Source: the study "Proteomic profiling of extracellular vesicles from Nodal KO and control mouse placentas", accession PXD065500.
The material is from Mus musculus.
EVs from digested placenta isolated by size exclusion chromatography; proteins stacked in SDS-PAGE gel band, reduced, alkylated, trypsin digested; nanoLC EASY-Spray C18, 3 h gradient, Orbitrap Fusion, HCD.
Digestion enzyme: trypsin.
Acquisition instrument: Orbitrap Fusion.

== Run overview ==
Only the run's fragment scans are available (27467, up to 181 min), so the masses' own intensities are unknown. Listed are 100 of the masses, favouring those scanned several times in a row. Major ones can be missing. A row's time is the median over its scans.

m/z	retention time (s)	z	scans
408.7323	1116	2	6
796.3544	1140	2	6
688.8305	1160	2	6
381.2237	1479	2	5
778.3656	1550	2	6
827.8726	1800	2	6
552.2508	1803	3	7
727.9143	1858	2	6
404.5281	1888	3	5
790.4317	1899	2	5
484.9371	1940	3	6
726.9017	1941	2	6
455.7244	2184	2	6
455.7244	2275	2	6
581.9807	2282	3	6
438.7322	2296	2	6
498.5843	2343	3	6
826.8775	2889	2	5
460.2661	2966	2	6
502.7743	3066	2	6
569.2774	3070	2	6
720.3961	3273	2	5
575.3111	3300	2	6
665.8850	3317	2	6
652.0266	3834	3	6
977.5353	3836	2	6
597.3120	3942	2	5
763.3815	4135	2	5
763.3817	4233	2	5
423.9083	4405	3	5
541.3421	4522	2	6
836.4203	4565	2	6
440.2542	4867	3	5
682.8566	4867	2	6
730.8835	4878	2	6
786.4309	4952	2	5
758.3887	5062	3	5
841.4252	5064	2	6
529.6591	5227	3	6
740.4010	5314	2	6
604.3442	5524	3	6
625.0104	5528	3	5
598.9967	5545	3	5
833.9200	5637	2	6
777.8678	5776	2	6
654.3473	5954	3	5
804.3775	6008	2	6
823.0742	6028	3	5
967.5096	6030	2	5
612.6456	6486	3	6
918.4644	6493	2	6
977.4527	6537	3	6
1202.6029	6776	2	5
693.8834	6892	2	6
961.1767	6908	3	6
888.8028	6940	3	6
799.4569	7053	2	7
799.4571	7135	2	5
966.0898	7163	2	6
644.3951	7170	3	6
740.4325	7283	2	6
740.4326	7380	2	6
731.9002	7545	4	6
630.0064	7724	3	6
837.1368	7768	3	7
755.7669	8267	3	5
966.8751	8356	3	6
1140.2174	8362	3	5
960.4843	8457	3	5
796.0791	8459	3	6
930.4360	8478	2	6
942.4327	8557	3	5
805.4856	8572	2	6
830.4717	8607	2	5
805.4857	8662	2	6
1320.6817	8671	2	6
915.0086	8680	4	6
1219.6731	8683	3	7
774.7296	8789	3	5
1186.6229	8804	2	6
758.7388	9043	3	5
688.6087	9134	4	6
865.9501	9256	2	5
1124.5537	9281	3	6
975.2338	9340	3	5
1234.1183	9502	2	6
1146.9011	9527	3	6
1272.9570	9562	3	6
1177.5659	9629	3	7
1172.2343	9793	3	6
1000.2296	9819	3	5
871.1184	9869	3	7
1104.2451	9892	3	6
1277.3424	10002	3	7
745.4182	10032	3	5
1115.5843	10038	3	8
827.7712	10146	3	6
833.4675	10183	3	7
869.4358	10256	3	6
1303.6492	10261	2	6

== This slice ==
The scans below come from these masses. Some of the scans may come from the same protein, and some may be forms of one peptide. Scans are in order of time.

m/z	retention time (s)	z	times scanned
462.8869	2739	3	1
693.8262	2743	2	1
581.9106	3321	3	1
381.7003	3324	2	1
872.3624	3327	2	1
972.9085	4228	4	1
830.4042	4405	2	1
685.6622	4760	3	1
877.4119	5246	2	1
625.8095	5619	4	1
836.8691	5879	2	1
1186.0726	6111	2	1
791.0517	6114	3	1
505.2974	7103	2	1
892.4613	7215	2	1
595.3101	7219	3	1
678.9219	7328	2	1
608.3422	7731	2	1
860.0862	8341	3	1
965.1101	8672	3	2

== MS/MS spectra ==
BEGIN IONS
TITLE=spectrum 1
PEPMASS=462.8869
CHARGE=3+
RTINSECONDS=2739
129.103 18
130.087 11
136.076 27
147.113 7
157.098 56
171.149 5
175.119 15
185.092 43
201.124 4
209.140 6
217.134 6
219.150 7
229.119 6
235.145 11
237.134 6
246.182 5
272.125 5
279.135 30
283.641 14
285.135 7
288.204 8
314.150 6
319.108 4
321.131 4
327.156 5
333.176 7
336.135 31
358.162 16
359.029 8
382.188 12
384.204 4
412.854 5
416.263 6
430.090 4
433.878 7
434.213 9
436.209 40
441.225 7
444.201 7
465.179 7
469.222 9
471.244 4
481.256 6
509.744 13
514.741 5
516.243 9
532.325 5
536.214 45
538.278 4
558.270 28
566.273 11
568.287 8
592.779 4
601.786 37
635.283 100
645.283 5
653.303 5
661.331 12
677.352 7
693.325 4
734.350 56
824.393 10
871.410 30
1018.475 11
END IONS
Identified fragments:
ion	m/z
y1	175.119
y2	336.135
y3	465.179
y4	536.214
y5	635.283
y6	734.350
y7	871.410
y7++	436.209
y8	1018.475
y8++	509.744
y9++	558.270
y10++	601.786
y11+++	433.878
b2	185.092
b3	272.125
b5	516.243
b6	653.303
b6++	327.156
y2-NH3	319.108
y10-H2O++	592.779
a2	157.098
internal HV-CO	209.140
internal HV	237.134
internal FH	285.135
internal PFH	382.188
internal FHV	384.204
internal SPFH	469.222
internal PFHV	481.256
internal PSPFH	566.273
y11+++ 13C	434.213
Matches: {"SPSPFHVVAEC[+58.0055]R": 0.90}

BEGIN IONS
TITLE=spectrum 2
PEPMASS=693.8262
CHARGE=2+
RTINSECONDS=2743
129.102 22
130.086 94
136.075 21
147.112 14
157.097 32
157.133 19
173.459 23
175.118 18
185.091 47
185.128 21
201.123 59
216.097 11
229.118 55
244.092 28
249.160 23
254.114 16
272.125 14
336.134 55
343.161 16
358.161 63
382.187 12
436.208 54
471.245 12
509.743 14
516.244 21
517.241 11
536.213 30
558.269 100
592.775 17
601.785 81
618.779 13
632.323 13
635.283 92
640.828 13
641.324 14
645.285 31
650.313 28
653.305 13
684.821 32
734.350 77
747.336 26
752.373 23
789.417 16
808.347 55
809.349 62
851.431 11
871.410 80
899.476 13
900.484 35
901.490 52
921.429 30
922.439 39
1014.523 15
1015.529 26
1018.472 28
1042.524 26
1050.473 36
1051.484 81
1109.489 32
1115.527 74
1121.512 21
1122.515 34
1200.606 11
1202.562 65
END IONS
The same neutral mass as scan 1, in a different charge state and at about the same time. Recurring here: that scan's y5, y6, y7, y7++, y8, y8++, y9++ and y10++.
Identified fragments:
ion	m/z
y1	175.118
y2	336.134
y4	536.213
y5	635.283
y6	734.350
y7	871.410
y7++	436.208
y8	1018.472
y8++	509.743
y9	1115.527
y9++	558.269
y10	1202.562
y10++	601.785
y11++	650.313
b2	185.091
b3	272.125
b5	516.244
b6	653.305
b7	752.373
y10-H2O++	592.775
b3-H2O	254.114
a2	157.097
prec-H2O++	684.821
internal PFH	382.187
b5 13C	517.241
Matches: {"SPSPFHVVAEC[+58.0055]R": 0.90}

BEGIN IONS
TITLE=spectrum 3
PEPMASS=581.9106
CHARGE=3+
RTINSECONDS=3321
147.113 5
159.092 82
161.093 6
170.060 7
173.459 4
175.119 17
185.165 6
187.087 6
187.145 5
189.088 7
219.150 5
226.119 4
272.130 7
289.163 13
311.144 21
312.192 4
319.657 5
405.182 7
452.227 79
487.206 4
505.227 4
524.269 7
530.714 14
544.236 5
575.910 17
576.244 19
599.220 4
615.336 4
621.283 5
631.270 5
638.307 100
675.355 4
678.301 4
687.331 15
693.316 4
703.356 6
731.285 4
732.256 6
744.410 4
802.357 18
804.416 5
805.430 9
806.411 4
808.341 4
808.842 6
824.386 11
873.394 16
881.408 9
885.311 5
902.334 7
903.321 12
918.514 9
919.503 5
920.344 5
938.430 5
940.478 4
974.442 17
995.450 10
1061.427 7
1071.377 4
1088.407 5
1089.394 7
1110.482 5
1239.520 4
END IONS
Identified fragments:
ion	m/z
y1	175.119
y2	289.163
y3	452.227
y4	638.307
y4++	319.657
y5	824.386
y6	881.408
y7	938.430
y8	995.450
y9	1110.482
y10	1239.520
y13++	808.341
b9	920.344
y4-NH3	621.283
y4-NH3++	311.144
b6-NH3	732.256
b9-H2O	902.334
b9-NH3	903.321
b10-H2O	1088.407
b10-NH3	1089.394
prec-H2O+++	575.910
internal GGWW	487.206
Imm-W	159.092
prec-H2O+++ 13C	576.244
y13++ 13C	808.842
Matches: {"QC[+58.0055]SKEDGGGWWYNR": 0.90}
Apparently also in the isolation window: TSTADYAMFR [z=2] - b2 189.088, y4 524.269, y5 687.331, y6 802.357, y7 873.394, y8 974.442

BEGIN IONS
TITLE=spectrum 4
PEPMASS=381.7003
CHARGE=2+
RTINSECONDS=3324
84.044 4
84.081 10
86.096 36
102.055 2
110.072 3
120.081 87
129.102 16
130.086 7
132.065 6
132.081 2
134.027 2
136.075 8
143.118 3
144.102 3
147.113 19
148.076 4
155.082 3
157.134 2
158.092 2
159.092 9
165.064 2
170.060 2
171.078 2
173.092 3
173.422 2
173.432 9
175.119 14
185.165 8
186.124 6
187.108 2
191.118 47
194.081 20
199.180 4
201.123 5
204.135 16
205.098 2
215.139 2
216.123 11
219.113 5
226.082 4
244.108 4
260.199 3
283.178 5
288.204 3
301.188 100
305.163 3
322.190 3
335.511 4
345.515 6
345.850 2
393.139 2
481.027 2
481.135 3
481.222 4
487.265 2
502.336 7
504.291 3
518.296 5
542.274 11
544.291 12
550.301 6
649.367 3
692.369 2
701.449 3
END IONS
Identified fragments:
ion	m/z
y1	147.113
y2	204.135
y3	301.188
y4	487.265
y5	544.291
b2	219.113
y1-H2O	129.102
y1-NH3	130.086
y2-H2O	186.124
y2-NH3	187.108
y3-H2O	283.178
a2	191.118
internal PG	155.082
internal FG	205.098
internal GW	244.108
Imm-K-NH3	84.081
Imm-F	120.081
Imm-W	159.092
Matches: {"AFGWPGK": 0.99}

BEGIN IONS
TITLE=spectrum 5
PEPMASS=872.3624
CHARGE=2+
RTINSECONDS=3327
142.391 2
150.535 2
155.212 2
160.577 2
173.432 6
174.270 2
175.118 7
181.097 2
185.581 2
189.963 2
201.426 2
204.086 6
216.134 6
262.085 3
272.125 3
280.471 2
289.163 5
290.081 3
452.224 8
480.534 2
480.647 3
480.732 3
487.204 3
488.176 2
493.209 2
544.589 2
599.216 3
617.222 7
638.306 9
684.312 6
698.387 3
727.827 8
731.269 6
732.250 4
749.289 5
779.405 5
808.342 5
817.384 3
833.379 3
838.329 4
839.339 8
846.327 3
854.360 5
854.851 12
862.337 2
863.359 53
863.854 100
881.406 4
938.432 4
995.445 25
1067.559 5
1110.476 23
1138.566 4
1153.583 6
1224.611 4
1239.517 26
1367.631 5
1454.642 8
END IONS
Same neutral mass as scan 3, at another charge and at about the same time. Recurring here: scan 3's y3, y4, y6, y7, y8, y9, y10 and y13++.
Identified fragments:
ion	m/z
y1	175.118
y2	289.163
y3	452.224
y4	638.306
y6	881.406
y7	938.432
y8	995.445
y9	1110.476
y10	1239.517
y11	1367.631
y11++	684.312
y12	1454.642
y12++	727.827
y13++	808.342
b2	290.081
b6	749.289
b4-H2O	487.204
b4-NH3	488.176
b5-NH3	617.222
b6-H2O	731.269
b6-NH3	732.250
a2	262.085
prec-H2O++	863.359
prec-NH3++	863.854
internal SK	216.134
Matches: {"QC[+58.0055]SKEDGGGWWYNR": 0.90}

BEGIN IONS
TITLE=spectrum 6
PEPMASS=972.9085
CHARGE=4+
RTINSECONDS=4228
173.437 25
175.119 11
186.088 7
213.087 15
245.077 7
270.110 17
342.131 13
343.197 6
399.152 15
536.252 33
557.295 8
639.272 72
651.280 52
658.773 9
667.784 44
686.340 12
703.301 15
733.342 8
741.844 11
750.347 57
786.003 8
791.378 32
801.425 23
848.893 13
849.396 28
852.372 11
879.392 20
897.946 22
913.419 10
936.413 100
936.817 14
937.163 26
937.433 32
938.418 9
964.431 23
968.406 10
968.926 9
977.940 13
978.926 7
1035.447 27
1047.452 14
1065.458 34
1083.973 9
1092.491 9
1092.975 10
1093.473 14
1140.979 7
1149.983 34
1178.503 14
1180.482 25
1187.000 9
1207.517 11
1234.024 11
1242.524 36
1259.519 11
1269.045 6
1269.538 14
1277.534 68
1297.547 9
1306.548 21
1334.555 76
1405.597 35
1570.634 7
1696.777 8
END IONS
Identified fragments:
ion	m/z
y1	175.119
y4	536.252
y5	651.280
y6	750.347
y7	879.392
y8	936.413
y9	1065.458
y10	1180.482
y11	1277.534
y11++	639.272
y12	1334.555
y12++	667.784
y13	1405.597
y13++	703.301
b3	343.197
b5	557.295
b6	686.340
b7	849.396
b8	964.431
b9	1093.473
b10	1207.517
b12++	741.844
b13++	791.378
b14	1696.777
b14++	848.893
b15++	913.419
b16++	977.940
b17++	1035.447
b20++	1149.983
b21++	1178.503
b21+++	786.003
b22++	1242.524
b23+++	852.372
b24++	1306.548
y9-H2O	1047.452
y11-H2O	1259.519
y12-H2O++	658.773
b16-H2O++	968.926
b20-H2O++	1140.979
b22-NH3++	1234.024
b23-H2O++	1269.045
b23-NH3++	1269.538
b24-H2O++	1297.547
prec-H2O++++	968.406
internal GQ	186.088
internal PD	213.087
internal DE	245.077
internal GPD	270.110
internal PDE	342.131
internal GPDE	399.152
Matches: {"KVDVDEYDENKFVDEEDGGDGQAGPDEGEVDSC[+58.0055]LR": 0.90}

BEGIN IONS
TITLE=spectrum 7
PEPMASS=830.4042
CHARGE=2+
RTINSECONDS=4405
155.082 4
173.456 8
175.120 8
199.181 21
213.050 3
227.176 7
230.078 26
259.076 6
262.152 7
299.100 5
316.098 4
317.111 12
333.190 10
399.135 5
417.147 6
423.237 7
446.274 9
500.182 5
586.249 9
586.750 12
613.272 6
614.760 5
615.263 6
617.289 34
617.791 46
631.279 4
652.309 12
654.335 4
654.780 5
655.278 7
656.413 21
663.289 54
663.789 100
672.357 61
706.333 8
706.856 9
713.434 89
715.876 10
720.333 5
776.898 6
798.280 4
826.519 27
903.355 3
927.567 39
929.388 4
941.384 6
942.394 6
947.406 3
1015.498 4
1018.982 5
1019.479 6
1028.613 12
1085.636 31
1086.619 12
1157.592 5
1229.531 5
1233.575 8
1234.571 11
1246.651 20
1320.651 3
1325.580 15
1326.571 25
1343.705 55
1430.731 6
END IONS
Identified fragments:
ion	m/z
y1	175.120
y2	262.152
y3	333.190
y4	446.274
y6	656.413
y7	713.434
y8	826.519
y9	927.567
y10	1028.613
y11	1085.636
y12	1246.651
y13	1343.705
y13++	672.357
y14	1430.731
y14++	715.876
b2	230.078
b3	317.111
b2-NH3	213.050
b3-H2O	299.100
internal GP	155.082
internal IL-CO	199.181
internal IL	227.176
internal PC[+58.0055]	259.076
internal PC[+58.0055]G	316.098
internal PC[+58.0055]GT	417.147
internal PC[+58.0055]GTTI	631.279
Matches: {"NDSPC[+58.0055]GTTIGPILASR": 0.90}

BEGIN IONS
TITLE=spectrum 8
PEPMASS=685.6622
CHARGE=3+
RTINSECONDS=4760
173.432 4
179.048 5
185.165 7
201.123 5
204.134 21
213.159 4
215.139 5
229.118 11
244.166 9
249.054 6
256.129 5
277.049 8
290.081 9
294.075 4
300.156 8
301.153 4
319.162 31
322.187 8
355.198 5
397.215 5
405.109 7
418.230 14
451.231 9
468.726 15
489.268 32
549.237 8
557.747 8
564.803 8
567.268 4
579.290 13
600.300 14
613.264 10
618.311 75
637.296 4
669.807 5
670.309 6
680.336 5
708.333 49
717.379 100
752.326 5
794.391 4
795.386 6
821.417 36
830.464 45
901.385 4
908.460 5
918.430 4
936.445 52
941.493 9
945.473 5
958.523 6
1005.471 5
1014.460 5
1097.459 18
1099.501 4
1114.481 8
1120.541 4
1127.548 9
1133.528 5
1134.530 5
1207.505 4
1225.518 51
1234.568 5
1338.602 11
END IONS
Identified fragments:
ion	m/z
y2	204.134
y3	319.162
y4	418.230
y5	489.268
y6	618.311
y7	717.379
y8	830.464
y9	958.523
y11	1234.568
b3	322.187
b4	451.231
b5	579.290
b6	708.333
b7	821.417
b8	936.445
b8++	468.726
b9	1097.459
b9++	549.237
b10	1225.518
b10++	613.264
b11	1338.602
b11++	669.807
y3-H2O	301.153
y6-H2O	600.300
y9-NH3	941.493
b8-H2O	918.430
b10-H2O	1207.505
a6	680.336
a8	908.460
internal LV-CO	185.165
internal ID-CO	201.123
internal LV	213.159
internal ID	229.118
internal DC[+58.0055]-CO	249.054
internal DC[+58.0055]	277.049
internal C[+58.0055]Q	290.081
internal VEA	300.156
internal DC[+58.0055]Q	405.109
b11++ 13C	670.309
Matches: {"ALHEQEIDC[+58.0055]QLVEAVDGK": 0.90}

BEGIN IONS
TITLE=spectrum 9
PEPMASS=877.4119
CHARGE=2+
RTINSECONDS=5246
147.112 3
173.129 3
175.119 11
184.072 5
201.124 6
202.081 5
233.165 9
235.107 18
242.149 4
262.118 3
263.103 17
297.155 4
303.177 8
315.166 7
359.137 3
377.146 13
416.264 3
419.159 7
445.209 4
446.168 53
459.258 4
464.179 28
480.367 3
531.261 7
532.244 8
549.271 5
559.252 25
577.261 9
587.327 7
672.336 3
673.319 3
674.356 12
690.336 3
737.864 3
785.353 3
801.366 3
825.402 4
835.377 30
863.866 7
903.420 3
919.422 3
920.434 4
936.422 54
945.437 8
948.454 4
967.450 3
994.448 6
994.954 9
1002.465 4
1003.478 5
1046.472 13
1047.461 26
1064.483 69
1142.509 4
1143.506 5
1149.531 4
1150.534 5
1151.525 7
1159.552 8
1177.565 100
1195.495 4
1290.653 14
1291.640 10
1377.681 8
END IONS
Identified fragments:
ion	m/z
y1	175.119
y2	303.177
y3	416.264
y5	587.327
y6	674.356
y7	835.377
y8	936.422
y9	1064.483
y10	1177.565
y11	1290.653
y12	1377.681
b2	263.103
b3	377.146
b4	464.179
b5	577.261
y9-H2O	1046.472
y9-NH3	1047.461
y10-H2O	1159.552
b3-H2O	359.137
b4-H2O	446.168
b5-H2O	559.252
b6-H2O	672.336
b6-NH3	673.319
a2	235.107
a5	549.271
internal SI-CO	173.129
internal NS-H2O	184.072
internal SI	201.124
internal NS	202.081
internal IQ	242.149
internal FN	262.118
internal NSI-H2O	297.155
internal NSI	315.166
y11 13C	1291.640
Matches: {"DFNSIIQTC[+58.0055]SGNIQR": 0.90}

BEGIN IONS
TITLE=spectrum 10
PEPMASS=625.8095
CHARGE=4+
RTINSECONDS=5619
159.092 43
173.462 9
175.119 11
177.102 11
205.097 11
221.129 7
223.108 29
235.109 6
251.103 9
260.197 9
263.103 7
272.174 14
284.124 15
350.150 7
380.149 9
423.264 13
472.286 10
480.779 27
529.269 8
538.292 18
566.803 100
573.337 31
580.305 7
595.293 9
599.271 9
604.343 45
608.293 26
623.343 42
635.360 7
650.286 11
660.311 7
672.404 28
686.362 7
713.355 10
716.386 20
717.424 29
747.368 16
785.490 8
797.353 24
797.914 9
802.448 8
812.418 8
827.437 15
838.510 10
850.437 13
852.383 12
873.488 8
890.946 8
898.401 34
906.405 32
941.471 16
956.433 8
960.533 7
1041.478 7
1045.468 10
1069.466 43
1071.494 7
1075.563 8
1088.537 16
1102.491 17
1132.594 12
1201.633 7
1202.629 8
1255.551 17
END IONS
Identified fragments:
ion	m/z
y1	175.119
y5	604.343
y6	717.424
y7++	423.264
y8	960.533
y8++	480.779
y9	1075.563
y9++	538.292
y10	1132.594
y10++	566.803
y11++	623.343
y12++	716.386
y13++	797.914
y15++	890.946
b8	906.405
b9	1069.466
b10	1255.551
a9	1041.478
internal PGE	284.124
internal YW	350.150
Imm-W	159.092
Matches: {"KYC[+58.0055]GLPGEYWLGN[+0.9840]DKISQLTR": 0.90}

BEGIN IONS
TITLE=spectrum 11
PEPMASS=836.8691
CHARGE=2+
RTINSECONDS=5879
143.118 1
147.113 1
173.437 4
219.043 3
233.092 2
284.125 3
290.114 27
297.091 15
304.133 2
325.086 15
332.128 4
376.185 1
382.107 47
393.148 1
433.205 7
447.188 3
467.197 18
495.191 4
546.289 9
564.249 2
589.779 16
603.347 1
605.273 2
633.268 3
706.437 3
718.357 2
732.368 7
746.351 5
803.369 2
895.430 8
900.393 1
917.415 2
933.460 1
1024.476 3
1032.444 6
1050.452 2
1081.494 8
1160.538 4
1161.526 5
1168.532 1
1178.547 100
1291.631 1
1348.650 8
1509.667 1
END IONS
Identified fragments:
ion	m/z
y1	147.113
y3	376.185
y4	433.205
y5	546.289
y6	732.368
y7	895.430
y8	1024.476
y9	1081.494
y10	1178.547
y10++	589.779
y11	1291.631
y12	1348.650
y13	1509.667
b2	325.086
b3	382.107
b4	495.191
y10-H2O	1160.538
y10-NH3	1161.526
a2	297.091
a4	467.197
internal C[+58.0055]G	219.043
internal PGE	284.125
internal C[+58.0055]GL	332.128
internal PGEY	447.188
internal PGEYW	633.268
internal PGEYWL	746.351
Matches: {"YC[+58.0055]GLPGEYWLGNDK": 0.90}

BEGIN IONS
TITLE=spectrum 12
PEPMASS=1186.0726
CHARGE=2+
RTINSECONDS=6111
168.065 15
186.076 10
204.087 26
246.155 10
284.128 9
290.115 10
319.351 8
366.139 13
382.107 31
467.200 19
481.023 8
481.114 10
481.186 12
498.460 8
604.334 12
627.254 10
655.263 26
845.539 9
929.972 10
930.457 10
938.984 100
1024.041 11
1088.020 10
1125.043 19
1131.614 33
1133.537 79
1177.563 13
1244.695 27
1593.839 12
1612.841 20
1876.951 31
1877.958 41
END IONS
Against scan 11, this peptide measures about 698.41 Da heavier. Recurring here: that scan's b3. Moved by the same mass, divided by the ion's charge: that scan's y4 to 1131.614 (y10 here), y5 to 1244.695 (y11 here), y7 to 1593.839 (y13 here), y10 to 1876.951 (y16 here), y10++ to 938.984 (y16++ here).
Identified fragments:
ion	m/z
y5	604.334
y10	1131.614
y11	1244.695
y13	1593.839
y16	1876.951
y16++	938.984
y18++	1024.041
b3	382.107
y16-H2O++	929.972
y16-NH3++	930.457
prec-NH3++	1177.563
internal PGE	284.128
y16 13C	1877.958
Matches: {"YC[+58.0055]GLPGEYWLGNDKISQLTR": 0.90}

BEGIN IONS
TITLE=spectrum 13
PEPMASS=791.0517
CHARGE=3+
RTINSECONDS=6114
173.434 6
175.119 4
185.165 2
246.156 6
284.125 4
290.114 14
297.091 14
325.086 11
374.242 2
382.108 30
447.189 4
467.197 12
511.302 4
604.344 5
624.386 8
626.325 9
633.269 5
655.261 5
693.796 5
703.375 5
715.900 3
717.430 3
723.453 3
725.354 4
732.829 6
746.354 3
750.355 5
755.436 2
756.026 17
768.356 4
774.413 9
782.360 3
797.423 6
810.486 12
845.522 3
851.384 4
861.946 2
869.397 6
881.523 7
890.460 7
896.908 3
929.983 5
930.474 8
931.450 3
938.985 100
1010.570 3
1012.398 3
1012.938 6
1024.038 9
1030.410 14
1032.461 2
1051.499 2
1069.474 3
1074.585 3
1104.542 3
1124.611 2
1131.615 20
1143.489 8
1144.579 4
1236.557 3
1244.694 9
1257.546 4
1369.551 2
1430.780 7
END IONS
Same neutral mass as scan 12, in a different charge state and at about the same time. Shared peaks include scan 12's b3, y5, y10, y11, y16++ and y18++.
Identified fragments:
ion	m/z
y1	175.119
y5	604.344
y6	717.430
y7	845.522
y9	1074.585
y10	1131.615
y11	1244.694
y12	1430.780
y12++	715.900
y13++	797.423
y14++	861.946
y15++	890.460
y16++	938.985
y18++	1024.038
y19++	1104.542
b2	325.086
b3	382.108
y16-H2O++	929.983
y16-NH3++	930.474
a2	297.091
internal PGE	284.125
internal PGEY	447.189
internal PGEYW	633.269
internal PGEYWL	746.354
Matches: {"YC[+58.0055]GLPGEYWLGNDKISQLTR": 0.90}

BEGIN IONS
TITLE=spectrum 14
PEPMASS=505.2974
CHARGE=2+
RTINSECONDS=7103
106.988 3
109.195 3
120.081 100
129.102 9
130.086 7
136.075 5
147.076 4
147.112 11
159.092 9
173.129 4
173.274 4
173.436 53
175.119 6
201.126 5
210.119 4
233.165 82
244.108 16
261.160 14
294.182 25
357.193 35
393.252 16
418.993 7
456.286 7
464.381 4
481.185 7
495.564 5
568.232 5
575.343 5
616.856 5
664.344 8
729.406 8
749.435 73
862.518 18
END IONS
Identified fragments:
ion	m/z
y1	147.112
y2	294.182
y3	393.252
y6	749.435
y7	862.518
b2	261.160
y1-H2O	129.102
y1-NH3	130.086
a2	233.165
internal GW	244.108
internal LGW	357.193
Imm-F	120.081
Imm-W	159.092
Matches: {"FLGWLVFK": 0.99}

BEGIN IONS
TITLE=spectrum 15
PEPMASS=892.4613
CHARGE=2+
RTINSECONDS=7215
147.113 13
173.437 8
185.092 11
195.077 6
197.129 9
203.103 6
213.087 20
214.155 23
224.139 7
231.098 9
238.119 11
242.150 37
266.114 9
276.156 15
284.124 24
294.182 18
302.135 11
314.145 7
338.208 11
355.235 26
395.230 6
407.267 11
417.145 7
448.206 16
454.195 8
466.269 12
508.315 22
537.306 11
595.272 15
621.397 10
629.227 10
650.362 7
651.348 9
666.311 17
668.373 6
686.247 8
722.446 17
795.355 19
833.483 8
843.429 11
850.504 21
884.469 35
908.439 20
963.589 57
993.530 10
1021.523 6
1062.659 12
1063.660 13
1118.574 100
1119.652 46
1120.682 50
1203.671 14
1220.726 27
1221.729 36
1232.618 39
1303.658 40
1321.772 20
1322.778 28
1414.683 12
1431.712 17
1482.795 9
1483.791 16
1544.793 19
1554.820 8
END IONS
Identified fragments:
ion	m/z
y1	147.113
y2	294.182
y3	407.267
y4	508.315
y5	621.397
y6	722.446
y7	850.504
y8	963.589
y9	1062.659
y11	1220.726
y12	1321.772
y13	1482.795
b2	231.098
b3	302.135
y7-NH3	833.483
b2-H2O	213.087
b3-H2O	284.124
a2	203.103
y9 13C	1063.660
y11 13C	1221.729
y12 13C	1322.778
y13 13C	1483.791
Matches: {"ETAC[+58.0055]TTGVLQTLTLFK": 0.90}

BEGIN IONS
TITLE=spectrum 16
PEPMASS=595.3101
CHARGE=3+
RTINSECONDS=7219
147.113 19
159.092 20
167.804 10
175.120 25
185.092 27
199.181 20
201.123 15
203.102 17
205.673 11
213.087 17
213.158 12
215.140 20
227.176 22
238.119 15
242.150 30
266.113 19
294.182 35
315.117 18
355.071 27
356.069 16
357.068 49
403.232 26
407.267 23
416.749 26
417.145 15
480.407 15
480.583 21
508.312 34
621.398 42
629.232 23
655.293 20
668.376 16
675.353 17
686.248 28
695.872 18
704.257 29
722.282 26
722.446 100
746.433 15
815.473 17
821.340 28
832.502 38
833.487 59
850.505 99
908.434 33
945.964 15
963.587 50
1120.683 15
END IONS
The same neutral mass as scan 15, in a different charge state and at about the same time. Shared peaks include that scan's y1, y2, y3, y4, y5, y6, y7 and y8.
Identified fragments:
ion	m/z
y1	147.113
y2	294.182
y3	407.267
y4	508.312
y5	621.398
y6	722.446
y7	850.505
y8	963.587
b8	821.340
y7-H2O	832.502
y7-NH3	833.487
y7-H2O++	416.749
b2-H2O	213.087
b7-H2O	704.257
a2	203.102
internal VL	213.158
internal TL	215.140
internal LQ	242.150
Matches: {"ETAC[+58.0055]TTGVLQTLTLFK": 0.90}

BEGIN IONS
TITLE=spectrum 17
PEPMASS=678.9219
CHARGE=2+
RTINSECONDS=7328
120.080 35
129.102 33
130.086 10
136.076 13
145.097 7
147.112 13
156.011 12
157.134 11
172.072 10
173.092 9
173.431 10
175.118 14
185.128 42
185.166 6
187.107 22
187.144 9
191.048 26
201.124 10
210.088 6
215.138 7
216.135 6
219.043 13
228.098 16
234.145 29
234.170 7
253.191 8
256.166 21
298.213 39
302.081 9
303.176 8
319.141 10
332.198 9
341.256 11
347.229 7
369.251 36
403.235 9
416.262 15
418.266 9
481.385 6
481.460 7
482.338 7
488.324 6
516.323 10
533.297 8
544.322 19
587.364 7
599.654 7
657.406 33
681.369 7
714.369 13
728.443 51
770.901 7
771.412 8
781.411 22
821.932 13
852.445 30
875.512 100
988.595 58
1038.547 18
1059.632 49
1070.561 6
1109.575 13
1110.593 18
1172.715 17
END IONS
Identified fragments:
ion	m/z
y1	175.118
y2	303.176
y3	416.262
y4	544.322
y5	657.406
y6	728.443
y7	875.512
y8	988.595
y9	1059.632
y10	1172.715
b2	185.128
b3	298.213
b4	369.251
b5	482.338
a2	157.134
a4	341.256
internal ALA	256.166
internal ALF	332.198
internal ALFA	403.235
Imm-F	120.080
Matches: {"LALALFALQLQR": 0.99}

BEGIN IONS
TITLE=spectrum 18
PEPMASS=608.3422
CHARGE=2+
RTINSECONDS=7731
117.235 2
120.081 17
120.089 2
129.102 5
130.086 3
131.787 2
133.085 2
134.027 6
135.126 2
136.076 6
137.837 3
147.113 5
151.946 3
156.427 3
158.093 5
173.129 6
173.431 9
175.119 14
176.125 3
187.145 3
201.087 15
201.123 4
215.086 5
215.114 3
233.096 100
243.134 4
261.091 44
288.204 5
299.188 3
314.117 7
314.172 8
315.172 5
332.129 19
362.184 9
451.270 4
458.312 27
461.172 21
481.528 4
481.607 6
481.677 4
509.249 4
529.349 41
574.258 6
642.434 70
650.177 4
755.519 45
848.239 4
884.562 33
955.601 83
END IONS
Identified fragments:
ion	m/z
y1	175.119
y2	288.204
y4	458.312
y5	529.349
y6	642.434
y7	755.519
y8	884.562
y9	955.601
b2	261.091
b3	332.129
b4	461.172
b5	574.258
y1-NH3	158.093
b3-H2O	314.117
a1	134.027
a2	233.096
internal AE	201.087
internal EI	243.134
internal AEI	314.172
y1 13C	176.125
Matches: {"C[+58.0055]VAEIIAGLIR": 0.90}

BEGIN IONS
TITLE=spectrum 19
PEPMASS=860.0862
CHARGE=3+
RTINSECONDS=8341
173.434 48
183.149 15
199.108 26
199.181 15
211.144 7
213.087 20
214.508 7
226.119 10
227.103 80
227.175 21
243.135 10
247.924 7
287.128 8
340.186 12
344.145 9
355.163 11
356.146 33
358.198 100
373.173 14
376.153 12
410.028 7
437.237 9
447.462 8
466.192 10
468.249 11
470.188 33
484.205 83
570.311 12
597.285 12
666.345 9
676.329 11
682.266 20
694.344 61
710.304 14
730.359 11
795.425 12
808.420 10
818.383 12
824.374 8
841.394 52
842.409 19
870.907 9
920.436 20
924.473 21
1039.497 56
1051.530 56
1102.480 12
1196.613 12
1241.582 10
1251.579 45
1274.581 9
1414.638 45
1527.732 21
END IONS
Identified fragments:
ion	m/z
y3	358.198
y7	841.394
y9	1051.530
b2	227.175
b5	570.311
b7	795.425
b8	924.473
b9	1039.497
b11	1251.579
b12	1414.638
b13	1527.732
y2-H2O	243.135
y3-H2O	340.186
y4-H2O	468.249
y5-H2O	597.285
y7-NH3	824.374
a2	199.181
internal LP-CO	183.149
internal PE-CO	199.108
internal LP	211.144
internal DP	213.087
internal PQ	226.119
internal PE	227.103
internal LDD	344.145
internal PQE	355.163
internal PEE	356.146
internal PDY	376.153
internal PLPE	437.237
internal DPQE	470.188
internal PEEQ	484.205
internal PQEDPD	682.266
internal PLPEEQ	694.344
internal PEEQPE	710.304
y7 13C	842.409
Matches: {"LLLDDPQEDPDYLPLPEEQPEL": 0.90}

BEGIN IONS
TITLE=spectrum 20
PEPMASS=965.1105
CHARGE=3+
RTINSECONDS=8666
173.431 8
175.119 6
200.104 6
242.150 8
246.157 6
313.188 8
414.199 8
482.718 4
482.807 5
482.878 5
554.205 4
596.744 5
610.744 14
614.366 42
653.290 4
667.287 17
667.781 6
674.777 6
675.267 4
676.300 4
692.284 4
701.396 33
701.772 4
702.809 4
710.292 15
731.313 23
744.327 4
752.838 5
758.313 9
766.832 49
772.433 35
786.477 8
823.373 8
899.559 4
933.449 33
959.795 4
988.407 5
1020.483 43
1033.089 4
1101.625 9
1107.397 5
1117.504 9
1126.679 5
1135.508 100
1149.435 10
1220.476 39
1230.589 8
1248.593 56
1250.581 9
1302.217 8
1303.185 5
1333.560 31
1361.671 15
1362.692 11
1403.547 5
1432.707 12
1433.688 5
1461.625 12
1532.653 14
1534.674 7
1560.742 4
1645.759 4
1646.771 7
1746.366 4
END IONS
Identified fragments:
ion	m/z
y1	175.119
y2	246.157
y6	614.366
y7	701.396
y8	772.433
y9	933.449
y10	1020.483
y11	1135.508
y12	1248.593
y13	1361.671
y14	1432.707
b9	1149.435
b10	1220.476
b10++	610.744
b11	1333.560
b11++	667.287
b12	1461.625
b12++	731.313
b13	1532.653
b13++	766.832
b14++	823.373
y11-H2O	1117.504
y12-H2O	1230.589
b13-NH3++	758.313
internal QA	200.104
internal LQ	242.150
internal ALQ	313.188
b11++ 13C	667.781
y13 13C	1362.692
y14 13C	1433.688
Matches: {"LDNLHSC[+58.0055]FC[+58.0055]ALQALIDSC[+58.0055]ASPASLAR": 0.90}

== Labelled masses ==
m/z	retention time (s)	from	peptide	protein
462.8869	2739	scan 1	SPSPFHVVAEC[+58.0055]R	Dnpep
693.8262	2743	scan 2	SPSPFHVVAEC[+58.0055]R	Dnpep
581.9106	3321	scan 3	QC[+58.0055]SKEDGGGWWYNR	Fgb
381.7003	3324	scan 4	AFGWPGK	Slc38a4
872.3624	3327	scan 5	QC[+58.0055]SKEDGGGWWYNR	Fgb
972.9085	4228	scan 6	KVDVDEYDENKFVDEEDGGDGQAGPDEGEVDSC[+58.0055]LR	Arpc5
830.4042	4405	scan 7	NDSPC[+58.0055]GTTIGPILASR	Dnpep
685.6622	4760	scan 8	ALHEQEIDC[+58.0055]QLVEAVDGK	Colgalt1
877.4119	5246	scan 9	DFNSIIQTC[+58.0055]SGNIQR	Stx12
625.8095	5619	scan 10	KYC[+58.0055]GLPGEYWLGN[+0.9840]DKISQLTR	Fgb
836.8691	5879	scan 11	YC[+58.0055]GLPGEYWLGNDK	Fgb
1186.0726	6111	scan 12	YC[+58.0055]GLPGEYWLGNDKISQLTR	Fgb
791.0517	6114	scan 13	YC[+58.0055]GLPGEYWLGNDKISQLTR	Fgb
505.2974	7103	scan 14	FLGWLVFK	Dhrsx
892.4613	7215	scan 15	ETAC[+58.0055]TTGVLQTLTLFK	Dnpep
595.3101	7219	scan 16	ETAC[+58.0055]TTGVLQTLTLFK	Dnpep
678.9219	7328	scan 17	LALALFALQLQR	Dhrsx
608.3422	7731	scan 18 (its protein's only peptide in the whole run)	C[+58.0055]VAEIIAGLIR	Psme4 (rests on one peptide)
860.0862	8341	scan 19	LLLDDPQEDPDYLPLPEEQPEL	Derl3
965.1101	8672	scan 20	LDNLHSC[+58.0055]FC[+58.0055]ALQALIDSC[+58.0055]ASPASLAR	Dnpep

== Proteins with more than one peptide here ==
- Scans 1, 2, 7, 15, 16 and 20: 4 peptides of Aspartyl aminopeptidase (Dnpep, Q9Z2W0). These scans cover residues 26-37, 261-286, 407-422 and 442-457 of its 473 residues.
- Scans 3, 5, 10, 11, 12 and 13: 4 peptides of Fibrinogen beta chain (Fgb, Q8K0E8). These scans cover residues 304-324 and 413-426 of its 481 residues.
- Scans 14 and 17: 2 peptides of Polyprenol dehydrogenase (Dhrsx, Q8VBZ0). These scans cover residues 213-224 and 261-268 of its 335 residues.